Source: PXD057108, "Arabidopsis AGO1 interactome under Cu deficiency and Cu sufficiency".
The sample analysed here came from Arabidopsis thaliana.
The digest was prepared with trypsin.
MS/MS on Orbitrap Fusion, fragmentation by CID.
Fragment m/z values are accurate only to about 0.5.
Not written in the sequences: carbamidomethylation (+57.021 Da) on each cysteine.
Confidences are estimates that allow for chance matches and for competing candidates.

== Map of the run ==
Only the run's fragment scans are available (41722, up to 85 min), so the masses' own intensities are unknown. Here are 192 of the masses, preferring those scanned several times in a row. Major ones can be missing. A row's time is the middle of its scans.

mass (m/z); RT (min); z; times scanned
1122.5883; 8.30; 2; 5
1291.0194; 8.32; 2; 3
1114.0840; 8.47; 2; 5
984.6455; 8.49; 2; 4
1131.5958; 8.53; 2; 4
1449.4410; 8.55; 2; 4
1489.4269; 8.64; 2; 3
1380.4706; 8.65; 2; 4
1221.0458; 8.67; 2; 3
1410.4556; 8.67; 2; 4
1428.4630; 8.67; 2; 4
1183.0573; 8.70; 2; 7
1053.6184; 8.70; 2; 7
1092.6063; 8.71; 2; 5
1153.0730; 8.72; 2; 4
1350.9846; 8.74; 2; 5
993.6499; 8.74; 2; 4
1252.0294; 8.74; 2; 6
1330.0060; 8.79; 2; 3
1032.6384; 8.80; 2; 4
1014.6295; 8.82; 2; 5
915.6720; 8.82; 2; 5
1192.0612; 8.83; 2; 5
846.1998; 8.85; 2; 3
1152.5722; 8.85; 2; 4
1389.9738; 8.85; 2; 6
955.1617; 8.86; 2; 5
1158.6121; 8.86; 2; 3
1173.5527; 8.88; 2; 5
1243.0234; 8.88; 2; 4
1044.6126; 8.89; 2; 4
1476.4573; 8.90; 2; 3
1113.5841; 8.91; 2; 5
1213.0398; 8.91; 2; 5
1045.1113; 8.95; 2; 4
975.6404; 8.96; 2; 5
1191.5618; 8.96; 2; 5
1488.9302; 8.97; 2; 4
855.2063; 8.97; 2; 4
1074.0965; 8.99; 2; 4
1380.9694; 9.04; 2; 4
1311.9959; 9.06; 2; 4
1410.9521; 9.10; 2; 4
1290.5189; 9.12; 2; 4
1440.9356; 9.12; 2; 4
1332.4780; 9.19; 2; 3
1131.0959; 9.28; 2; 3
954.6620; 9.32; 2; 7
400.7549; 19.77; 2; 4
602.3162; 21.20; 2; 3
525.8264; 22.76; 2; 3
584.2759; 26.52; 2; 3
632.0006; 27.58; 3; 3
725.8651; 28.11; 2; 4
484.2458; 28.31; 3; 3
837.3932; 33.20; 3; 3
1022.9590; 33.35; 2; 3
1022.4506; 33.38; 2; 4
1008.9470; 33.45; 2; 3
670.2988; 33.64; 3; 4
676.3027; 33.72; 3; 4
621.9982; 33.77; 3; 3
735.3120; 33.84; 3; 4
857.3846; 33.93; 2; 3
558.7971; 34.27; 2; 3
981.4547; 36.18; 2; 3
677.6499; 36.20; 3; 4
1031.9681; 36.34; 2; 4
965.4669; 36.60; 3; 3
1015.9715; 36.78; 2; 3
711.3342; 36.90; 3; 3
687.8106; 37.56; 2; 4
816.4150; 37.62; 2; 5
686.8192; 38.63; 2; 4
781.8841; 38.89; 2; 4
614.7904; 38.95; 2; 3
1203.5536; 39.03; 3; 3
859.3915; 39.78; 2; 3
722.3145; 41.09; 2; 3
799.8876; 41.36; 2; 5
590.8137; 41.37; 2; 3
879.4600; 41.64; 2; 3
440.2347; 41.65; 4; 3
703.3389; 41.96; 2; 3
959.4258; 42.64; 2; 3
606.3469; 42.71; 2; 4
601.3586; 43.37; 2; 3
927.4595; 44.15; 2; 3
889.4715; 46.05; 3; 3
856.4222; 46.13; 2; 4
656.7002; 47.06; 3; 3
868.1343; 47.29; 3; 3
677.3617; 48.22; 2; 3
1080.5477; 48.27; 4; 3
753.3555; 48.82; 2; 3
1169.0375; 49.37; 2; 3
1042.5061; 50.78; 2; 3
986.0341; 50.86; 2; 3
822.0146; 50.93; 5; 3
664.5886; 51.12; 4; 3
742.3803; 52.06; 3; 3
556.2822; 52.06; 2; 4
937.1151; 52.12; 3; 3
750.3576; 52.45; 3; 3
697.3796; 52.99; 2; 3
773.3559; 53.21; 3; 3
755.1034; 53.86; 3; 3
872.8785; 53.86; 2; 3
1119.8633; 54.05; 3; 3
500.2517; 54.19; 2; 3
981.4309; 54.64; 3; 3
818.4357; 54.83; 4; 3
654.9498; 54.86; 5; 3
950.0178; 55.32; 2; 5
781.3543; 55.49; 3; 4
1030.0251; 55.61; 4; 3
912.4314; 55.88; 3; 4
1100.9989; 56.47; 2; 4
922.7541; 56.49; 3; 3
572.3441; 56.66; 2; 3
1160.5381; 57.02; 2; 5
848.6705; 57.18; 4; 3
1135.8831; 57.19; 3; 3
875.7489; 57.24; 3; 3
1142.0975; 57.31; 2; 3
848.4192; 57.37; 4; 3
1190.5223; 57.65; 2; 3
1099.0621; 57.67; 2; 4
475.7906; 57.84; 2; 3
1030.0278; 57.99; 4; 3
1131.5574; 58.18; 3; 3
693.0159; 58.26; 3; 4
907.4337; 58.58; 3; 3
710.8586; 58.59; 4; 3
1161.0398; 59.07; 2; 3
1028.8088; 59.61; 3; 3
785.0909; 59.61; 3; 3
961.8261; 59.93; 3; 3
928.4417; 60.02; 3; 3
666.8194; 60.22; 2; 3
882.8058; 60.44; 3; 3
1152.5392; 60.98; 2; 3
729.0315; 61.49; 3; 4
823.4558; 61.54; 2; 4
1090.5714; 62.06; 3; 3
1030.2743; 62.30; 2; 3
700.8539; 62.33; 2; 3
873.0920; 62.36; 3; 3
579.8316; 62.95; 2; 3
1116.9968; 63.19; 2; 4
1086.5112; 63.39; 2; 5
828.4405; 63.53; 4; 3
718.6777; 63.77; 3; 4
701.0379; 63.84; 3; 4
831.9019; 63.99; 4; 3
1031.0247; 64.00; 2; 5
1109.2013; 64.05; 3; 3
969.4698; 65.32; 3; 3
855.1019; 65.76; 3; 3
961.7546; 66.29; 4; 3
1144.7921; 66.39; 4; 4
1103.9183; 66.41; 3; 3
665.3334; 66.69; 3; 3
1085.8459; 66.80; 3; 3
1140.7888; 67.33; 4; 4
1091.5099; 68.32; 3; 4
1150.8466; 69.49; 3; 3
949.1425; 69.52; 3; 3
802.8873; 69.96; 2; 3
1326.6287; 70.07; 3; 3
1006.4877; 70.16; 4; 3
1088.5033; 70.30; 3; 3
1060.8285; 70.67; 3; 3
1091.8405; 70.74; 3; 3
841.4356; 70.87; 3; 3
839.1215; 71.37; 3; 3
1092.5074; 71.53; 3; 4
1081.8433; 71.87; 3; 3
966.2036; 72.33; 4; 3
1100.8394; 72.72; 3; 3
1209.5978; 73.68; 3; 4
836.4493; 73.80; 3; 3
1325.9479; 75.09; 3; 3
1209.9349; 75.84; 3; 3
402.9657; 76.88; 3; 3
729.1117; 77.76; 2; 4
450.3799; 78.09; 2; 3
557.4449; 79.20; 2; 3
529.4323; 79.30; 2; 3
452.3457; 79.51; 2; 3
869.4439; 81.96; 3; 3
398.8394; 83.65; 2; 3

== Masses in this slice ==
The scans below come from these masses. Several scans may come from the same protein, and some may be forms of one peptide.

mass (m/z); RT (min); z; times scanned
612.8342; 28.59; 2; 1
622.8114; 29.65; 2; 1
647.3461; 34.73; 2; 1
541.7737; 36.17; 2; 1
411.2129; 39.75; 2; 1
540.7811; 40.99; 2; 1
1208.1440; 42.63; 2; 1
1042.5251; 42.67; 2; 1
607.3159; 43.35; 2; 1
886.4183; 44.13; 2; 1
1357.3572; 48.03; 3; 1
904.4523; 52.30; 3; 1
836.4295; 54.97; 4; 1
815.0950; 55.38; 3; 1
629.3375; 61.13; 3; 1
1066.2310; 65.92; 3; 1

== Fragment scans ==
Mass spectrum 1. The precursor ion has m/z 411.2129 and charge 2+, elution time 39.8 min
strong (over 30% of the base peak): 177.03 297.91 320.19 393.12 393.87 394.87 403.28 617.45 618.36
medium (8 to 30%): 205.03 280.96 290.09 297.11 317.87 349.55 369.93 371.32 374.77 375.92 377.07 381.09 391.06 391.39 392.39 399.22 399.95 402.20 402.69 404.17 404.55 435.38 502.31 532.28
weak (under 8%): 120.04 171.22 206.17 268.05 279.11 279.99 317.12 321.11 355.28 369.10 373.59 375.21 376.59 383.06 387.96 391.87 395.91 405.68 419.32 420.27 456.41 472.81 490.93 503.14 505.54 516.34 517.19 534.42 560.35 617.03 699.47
Interpreted peaks:
290.09 → y2 +DR
403.28 → y3 +I
502.31 → y4 +V
617.45 → y5 +D
205.03 → b2 +GF
320.19 → b3 +D
419.32 → b4 +V
532.28 → b5 +I
177.03 → a2
402.20 → precursor-H2O^2
120.04 → immonium F
404.17 → y3 M+1
503.14 → y4 M+1
618.36 → y5 M+1
Suggested sequence: GFDVIDR
Reliability: strong
Lower-ranked matches: none

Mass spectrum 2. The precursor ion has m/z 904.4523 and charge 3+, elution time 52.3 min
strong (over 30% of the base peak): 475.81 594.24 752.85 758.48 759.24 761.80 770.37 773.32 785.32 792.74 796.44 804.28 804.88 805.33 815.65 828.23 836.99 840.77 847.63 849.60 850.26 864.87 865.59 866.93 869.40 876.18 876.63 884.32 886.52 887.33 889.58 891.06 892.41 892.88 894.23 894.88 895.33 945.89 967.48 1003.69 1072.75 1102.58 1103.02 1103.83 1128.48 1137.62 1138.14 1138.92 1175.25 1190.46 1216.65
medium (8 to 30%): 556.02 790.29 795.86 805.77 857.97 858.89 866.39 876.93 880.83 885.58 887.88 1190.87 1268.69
Interpreted peaks:
594.24 → y6
1102.58 → y12
770.37 → y16^2
805.33 → b14^2
795.86 → b14-H2O^2
Suggested sequence: DHNSDQKFSITTFSPAGVAITSTGTK with an M+1 precursor
Reliability: weak
Lower-ranked matches: none

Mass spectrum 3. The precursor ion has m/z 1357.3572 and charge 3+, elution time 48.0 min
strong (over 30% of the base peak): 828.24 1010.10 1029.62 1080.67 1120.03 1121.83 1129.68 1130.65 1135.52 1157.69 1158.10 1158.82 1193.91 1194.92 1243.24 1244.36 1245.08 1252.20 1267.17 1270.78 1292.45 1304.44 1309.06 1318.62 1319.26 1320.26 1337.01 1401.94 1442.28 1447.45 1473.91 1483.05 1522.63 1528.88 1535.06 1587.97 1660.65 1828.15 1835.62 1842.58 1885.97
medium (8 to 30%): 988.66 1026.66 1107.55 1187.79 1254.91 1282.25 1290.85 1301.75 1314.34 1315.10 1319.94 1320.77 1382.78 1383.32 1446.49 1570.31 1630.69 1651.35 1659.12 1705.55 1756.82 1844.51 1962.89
Interpreted peaks:
1029.62 → y8
1157.69 → y9 +Q
1270.78 → y10 +I
828.24 → y13^2 +QQQ
1319.94 → y21^2
1842.58 → y30^2
1314.34 → y32^3 +QQ
1107.55 → b9
1756.82 → b15-H2O
1705.55 → b28-H2O^2
Suggested sequence: EQQLQQSQHPQVSQQQQQQQQQQIQMQQLLLQR with an M+1 precursor
Reliability: weak
Lower-ranked matches: none

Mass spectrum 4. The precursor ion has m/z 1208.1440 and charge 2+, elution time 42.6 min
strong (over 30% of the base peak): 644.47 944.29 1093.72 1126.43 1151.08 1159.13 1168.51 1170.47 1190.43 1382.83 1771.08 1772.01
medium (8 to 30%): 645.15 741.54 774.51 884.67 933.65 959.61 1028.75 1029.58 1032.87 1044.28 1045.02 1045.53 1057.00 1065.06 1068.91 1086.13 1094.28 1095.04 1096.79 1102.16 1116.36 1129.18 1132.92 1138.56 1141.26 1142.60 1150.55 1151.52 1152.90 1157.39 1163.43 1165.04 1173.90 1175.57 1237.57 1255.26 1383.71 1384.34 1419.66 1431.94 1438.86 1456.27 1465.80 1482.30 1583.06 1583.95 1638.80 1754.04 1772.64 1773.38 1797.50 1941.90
Interpreted peaks:
644.47 → y6
959.61 → y9 +SLD
1096.79 → y10 +H
933.65 → b9
1032.87 → b10 +V
1190.43 → b12 +GT
1772.01 → b17
741.54 → y7-H2O
1465.80 → y14-NH3
1438.86 → b14-H2O
1638.80 → b16-H2O
1754.04 → b17-H2O
Suggested sequence: LSSKDSTITVGTQ(deam)HSLDPLTSVK
Reliability: weak
Lower-ranked matches: LSSKDSTITVGTQHSLDPLTSVK with an M+1 precursor - very weak
A deamidated peptide is hard to tell from a heavier isotope of the unmodified one.

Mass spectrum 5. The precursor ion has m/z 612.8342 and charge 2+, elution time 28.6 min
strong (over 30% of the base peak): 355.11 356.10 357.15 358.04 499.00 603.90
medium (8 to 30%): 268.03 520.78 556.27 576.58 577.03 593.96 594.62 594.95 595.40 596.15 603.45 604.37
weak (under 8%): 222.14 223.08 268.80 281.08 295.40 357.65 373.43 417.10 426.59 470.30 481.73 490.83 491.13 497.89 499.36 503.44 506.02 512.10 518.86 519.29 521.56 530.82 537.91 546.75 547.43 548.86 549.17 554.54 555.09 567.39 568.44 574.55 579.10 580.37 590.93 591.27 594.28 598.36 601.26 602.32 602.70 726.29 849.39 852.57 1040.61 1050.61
Interpreted peaks:
503.44 → y4
852.57 → y7 +SFD
1040.61 → y9 +TS
520.78 → y9^2
556.27 → y10^2 +A
1050.61 → b10
357.15 → y3-H2O
601.26 → y5-NH3
268.03 → b3-H2O
355.11 → b4-H2O
603.90 → precursor-H2O^2
Suggested sequence: LATSSFDKTVR
Reliability: very strong
Lower-ranked matches: none

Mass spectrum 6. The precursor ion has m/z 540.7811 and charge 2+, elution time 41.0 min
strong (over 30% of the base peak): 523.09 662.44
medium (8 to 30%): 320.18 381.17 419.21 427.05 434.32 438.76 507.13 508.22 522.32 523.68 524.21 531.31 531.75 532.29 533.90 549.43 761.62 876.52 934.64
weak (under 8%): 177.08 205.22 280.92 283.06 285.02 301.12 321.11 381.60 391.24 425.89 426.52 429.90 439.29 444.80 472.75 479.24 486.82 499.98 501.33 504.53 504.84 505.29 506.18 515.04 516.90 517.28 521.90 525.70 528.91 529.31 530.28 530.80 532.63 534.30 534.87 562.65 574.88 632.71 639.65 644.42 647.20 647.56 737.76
Against scan 1, the neutral mass is about 259.14 Da heavier. Recurring here: scan 1's b2, b3 and b4. Shifted by that mass: scan 1's y2 to 549.43 (y4 here), y3 to 662.44 (y5 here), y4 to 761.62 (y6 here), y5 to 876.52 (y7 here).
Interpreted peaks:
434.32 → y3 +RMK
549.43 → y4 +D
662.44 → y5 +I
761.62 → y6 +V
876.52 → y7 +D
438.76 → y7^2
205.22 → b2 +GF
320.18 → b3 +D
419.21 → b4 +V
934.64 → b8
531.31 → y4-H2O
644.42 → y5-H2O
177.08 → a2
391.24 → a4
531.75 → precursor-H2O^2
Suggested sequence: GFDVIDRMK
Reliability: very strong
Lower-ranked matches: none

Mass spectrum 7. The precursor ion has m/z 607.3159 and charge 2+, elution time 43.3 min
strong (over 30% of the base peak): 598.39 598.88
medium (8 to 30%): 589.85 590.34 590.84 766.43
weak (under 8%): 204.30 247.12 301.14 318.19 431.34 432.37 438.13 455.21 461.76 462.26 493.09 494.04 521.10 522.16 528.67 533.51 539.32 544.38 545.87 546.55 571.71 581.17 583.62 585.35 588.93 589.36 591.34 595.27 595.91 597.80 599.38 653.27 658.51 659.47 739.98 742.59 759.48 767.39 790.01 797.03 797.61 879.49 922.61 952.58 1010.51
Interpreted peaks:
318.19 → y3 +NGK
431.34 → y4 +L
544.38 → y5 +L
658.51 → y6 +N
759.48 → y7 +T
922.61 → y8 +Y
461.76 → y8^2
438.13 → b3-NH3
539.32 → b4-NH3
766.43 → b6-NH3
879.49 → b7-NH3
598.39 → precursor-H2O^2
432.37 → y4 M+1
659.47 → y6 M+1
767.39 → b6-NH3 M+1
Suggested sequence: QYYTNLLNGK
Reliability: very strong
Lower-ranked matches: none

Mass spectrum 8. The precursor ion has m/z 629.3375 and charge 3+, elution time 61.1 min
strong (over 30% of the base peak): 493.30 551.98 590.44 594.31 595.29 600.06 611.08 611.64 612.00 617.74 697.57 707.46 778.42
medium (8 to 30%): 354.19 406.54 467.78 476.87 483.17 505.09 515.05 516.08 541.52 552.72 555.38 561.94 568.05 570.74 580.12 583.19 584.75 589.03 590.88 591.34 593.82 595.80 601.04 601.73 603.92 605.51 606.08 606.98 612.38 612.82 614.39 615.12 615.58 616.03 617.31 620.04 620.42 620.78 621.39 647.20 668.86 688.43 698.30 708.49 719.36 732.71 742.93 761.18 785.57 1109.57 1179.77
Interpreted peaks:
493.30 → y5
594.31 → y6 +T
707.46 → y7 +I
778.42 → y8 +A
551.98 → y12^2
668.86 → y14^2 +FS
719.36 → y15^2 +T
476.87 → b9^2
1179.77 → b12 +GVA
590.44 → b12^2
647.20 → b13^2 +I
467.78 → y10^2 or b9-H2O^2
697.57 → b14^2 or b6
595.29 → y6 M+1
708.49 → y7 M+1
Suggested sequence: FSITTFSPAGVAITSTGTK
Reliability: very strong
Lower-ranked matches: none

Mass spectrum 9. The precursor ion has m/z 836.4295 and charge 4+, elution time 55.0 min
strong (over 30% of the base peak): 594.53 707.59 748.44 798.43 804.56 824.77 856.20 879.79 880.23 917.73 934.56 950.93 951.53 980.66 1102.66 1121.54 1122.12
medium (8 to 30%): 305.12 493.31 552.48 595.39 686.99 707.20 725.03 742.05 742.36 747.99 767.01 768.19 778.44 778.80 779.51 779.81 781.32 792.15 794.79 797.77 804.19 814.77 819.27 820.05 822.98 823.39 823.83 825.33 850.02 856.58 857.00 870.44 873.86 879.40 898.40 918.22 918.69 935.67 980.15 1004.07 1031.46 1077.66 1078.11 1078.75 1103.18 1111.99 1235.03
Against scan 8, this peptide measures about 1456.70 Da heavier. The peaks in common include that scan's y5, y6, y7 and y8.
Interpreted peaks:
305.12 → y3 +GTK
493.31 → y5 +ST
594.53 → y6 +T
707.59 → y7 +I
778.44 → y8 +A
934.56 → y10 +GV
1102.66 → y12 +PA
748.44 → b6
1004.07 → b17^2
1077.66 → b18^2 +F
1121.54 → b19^2 +S
879.79 → b24^3
950.93 → b26^3 +IT
935.67 → y10 M+1
Suggested sequence: DLLYKDHNSDQKFSITTFSPAGVAITSTGTK
Reliability: very strong
Lower-ranked matches: none

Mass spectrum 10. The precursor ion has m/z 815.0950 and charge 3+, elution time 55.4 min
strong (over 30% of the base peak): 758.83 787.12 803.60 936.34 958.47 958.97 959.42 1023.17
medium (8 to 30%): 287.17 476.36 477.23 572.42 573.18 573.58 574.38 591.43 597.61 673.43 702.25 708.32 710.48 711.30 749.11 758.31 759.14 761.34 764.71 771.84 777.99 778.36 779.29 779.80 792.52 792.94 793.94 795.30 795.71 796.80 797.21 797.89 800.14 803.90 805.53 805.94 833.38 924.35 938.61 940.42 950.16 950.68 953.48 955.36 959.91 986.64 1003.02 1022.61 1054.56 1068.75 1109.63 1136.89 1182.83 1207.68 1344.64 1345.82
Interpreted peaks:
476.36 → y4
573.58 → y5 +P
710.48 → y6 +H
953.48 → y8 +QD
1068.75 → y9 +D
591.43 → y10^2 +L
1344.64 → y11 +Y
958.97 → y16^2
1022.61 → y17^2 +K
1136.89 → y19^2 +DL
287.17 → b3 +NGD
986.64 → b9
936.34 → b16^2
1345.82 → y11 M+1
Suggested sequence: NGDLKPYVVLYLDQDHPLSTR
Reliability: very strong
Lower-ranked matches: none

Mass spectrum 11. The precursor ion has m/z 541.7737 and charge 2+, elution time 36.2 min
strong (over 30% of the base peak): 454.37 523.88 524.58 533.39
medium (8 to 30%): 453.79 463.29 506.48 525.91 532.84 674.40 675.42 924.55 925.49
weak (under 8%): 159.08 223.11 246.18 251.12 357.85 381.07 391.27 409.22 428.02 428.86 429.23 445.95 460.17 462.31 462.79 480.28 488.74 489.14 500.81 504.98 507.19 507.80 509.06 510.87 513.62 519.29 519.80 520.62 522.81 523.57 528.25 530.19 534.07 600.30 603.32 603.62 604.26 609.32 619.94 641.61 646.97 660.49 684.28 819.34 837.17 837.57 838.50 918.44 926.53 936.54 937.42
Interpreted peaks: nothing assigned
Suggested sequence: unknown

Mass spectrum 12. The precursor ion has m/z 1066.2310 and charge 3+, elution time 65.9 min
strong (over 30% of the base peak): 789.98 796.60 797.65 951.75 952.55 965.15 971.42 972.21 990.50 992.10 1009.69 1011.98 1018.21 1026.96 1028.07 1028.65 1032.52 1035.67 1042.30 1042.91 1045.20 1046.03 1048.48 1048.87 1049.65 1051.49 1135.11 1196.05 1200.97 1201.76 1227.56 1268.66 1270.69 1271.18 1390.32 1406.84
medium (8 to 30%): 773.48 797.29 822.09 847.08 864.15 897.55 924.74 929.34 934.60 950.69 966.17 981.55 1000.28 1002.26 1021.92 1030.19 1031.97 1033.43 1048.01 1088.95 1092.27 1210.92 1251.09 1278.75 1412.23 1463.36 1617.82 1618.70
Interpreted peaks:
796.60 → y8
924.74 → y9 +Q
1268.66 → y13
789.98 → y16^2 +PNV
1031.97 → y21^2
1617.82 → b17
1200.97 → b25^2
1618.70 → b17 M+1
Suggested sequence: SMTLGKDGLGSSVGDVLPNVGSSLQPGGSLLPR with an M+1 precursor
Reliability: very weak
Lower-ranked matches: SMTLGKDGLGSSVGDVLPN(deam)VGSSLQPGGSLLPR - very weak
A deamidated peptide is hard to tell from a heavier isotope of the unmodified one.

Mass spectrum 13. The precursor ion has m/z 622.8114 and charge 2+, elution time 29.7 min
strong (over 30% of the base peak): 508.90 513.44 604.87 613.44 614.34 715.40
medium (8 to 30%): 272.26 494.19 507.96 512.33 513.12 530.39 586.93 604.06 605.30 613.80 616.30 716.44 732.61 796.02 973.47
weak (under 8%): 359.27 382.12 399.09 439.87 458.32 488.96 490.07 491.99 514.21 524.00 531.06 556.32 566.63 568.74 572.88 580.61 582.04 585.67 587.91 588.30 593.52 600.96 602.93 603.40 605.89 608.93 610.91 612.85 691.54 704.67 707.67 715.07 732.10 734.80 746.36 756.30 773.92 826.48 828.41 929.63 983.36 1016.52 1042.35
Interpreted peaks:
272.26 → y2 +PR
359.27 → y3 +S
513.44 → y5 +PG
715.40 → y7 +SD
828.41 → y8 +L
929.63 → y9 +T
1016.52 → y10 +S
508.90 → y10^2
530.39 → b5
973.47 → b10
512.33 → b5-H2O
613.44 → precursor-H2O^2
716.44 → y7 M+1
Suggested sequence: EVSTLSDPGSPR
Reliability: very strong
Lower-ranked matches: none

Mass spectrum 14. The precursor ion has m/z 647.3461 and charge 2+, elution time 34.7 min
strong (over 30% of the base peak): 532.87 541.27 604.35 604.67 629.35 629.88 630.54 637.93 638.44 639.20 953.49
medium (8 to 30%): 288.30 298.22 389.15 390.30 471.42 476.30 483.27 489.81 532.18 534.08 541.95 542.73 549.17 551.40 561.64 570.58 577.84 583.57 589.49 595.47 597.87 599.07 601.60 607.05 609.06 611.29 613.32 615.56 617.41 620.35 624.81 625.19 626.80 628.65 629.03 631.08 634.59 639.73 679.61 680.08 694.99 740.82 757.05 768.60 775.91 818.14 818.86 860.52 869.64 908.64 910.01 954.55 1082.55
Interpreted peaks:
288.30 → y2 +LR
389.15 → y3 +T
476.30 → y4 +S
768.60 → y6 +EY
953.49 → y8 +GQ
541.27 → y9^2 +Q
597.87 → y10^2 +L
638.44 → precursor-H2O^2
954.55 → y8 M+1
Suggested sequence: VLQGQEYSTLR
Reliability: very strong
Lower-ranked matches: none

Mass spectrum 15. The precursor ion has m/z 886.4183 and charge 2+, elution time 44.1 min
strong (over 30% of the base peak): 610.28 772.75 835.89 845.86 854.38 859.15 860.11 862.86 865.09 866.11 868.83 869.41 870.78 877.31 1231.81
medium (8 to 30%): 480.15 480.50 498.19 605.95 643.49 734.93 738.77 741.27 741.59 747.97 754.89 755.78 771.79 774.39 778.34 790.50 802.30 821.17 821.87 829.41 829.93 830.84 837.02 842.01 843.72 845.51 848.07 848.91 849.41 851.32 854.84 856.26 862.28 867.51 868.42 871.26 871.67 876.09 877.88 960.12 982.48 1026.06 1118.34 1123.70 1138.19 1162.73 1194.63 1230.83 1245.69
Interpreted peaks:
610.28 → y5
867.51 → y8 +GSI
982.48 → y9 +D
772.75 → y15^2
829.93 → y17^2 +GG
643.49 → b8
790.50 → b9 +M(ox)
1162.73 → b13
849.41 → y8-H2O
877.31 → precursor-H2O^2
Suggested sequence: LGGGGSITM(ox)DGSISNSFR
Reliability: strong
Lower-ranked matches: none

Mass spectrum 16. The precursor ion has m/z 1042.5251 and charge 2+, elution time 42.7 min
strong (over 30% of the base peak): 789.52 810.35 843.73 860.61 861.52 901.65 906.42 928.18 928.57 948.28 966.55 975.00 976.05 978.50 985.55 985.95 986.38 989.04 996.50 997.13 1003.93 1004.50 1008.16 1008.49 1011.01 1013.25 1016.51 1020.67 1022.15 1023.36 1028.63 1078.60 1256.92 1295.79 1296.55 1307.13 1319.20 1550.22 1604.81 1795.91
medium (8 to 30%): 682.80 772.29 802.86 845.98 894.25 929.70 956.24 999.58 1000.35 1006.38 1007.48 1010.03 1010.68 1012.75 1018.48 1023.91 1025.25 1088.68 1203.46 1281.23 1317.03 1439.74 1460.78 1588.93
Interpreted peaks:
1295.79 → y11
1604.81 → y14 +PPD
802.86 → y14^2
985.95 → y17^2 +LPR
789.52 → b7
1795.91 → b16
772.29 → b7-NH3
1439.74 → a12
Suggested sequence: ILPRPPDNQLCYVGGDNR
Reliability: strong
Lower-ranked matches: none

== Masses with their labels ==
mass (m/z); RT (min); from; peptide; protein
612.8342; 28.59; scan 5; LATSSFDKTVR; LUG
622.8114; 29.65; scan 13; EVSTLSDPGSPR; AT4g05150/C17L7_70 (Q940N7)
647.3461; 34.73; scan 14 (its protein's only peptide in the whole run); VLQGQEYSTLR; ARF2 (rests on one peptide)
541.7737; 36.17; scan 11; unknown; -
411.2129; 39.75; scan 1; GFDVIDR; PER23
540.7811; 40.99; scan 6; GFDVIDRMK; PER23
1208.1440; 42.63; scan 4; LSSKDSTITVGTQ(deam)HSLDPLTSVK (only a guess); VDAC1, if the peptide is right
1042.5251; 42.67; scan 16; ILPRPPDNQLCYVGGDNR; AT4g05150/C17L7_70 (Q940N7)
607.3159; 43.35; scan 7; QYYTNLLNGK; PER23
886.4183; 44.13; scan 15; LGGGGSITM(ox)DGSISNSFR; LUG
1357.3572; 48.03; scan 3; EQQLQQSQHPQVSQQQQQQQQQQIQMQQLLLQR with an M+1 precursor (only a guess); LUG, if the peptide is right
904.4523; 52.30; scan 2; DHNSDQKFSITTFSPAGVAITSTGTK with an M+1 precursor (only a guess); VDAC1, if the peptide is right
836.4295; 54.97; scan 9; DLLYKDHNSDQKFSITTFSPAGVAITSTGTK; VDAC1
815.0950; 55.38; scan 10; NGDLKPYVVLYLDQDHPLSTR; Calcium-dependent lipid-binding (CaLB domain) family protein (Q9LNV0)
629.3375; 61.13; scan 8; FSITTFSPAGVAITSTGTK; VDAC1
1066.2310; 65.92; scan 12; SMTLGKDGLGSSVGDVLPNVGSSLQPGGSLLPR with an M+1 precursor (only a guess); LUG, if the peptide is right

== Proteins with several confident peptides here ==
- Scans 1, 6 and 7: 3 peptides of Peroxidase 23 (PER23, O80912). These scans cover residues 105-113 and 261-270 of its 349 residues.
- Scans 5 and 15: 2 peptides of Transcriptional corepressor LEUNIG (LUG, Q9FUY2). These scans cover residues 495-512 and 708-718 of its 931 residues. Scans 3 and 12 may belong here too.
- Scans 8 and 9: 2 peptides of Mitochondrial outer membrane protein porin 1 (VDAC1, Q9SRH5). These scans cover residues 17-47 of its 276 residues. Scans 2 and 4 may belong here too.
- Scans 13 and 16: 2 peptides of AT4g05150/C17L7_70 (At4g05150, Q940N7). These scans cover residues 69-86 and 261-272 of its 477 residues.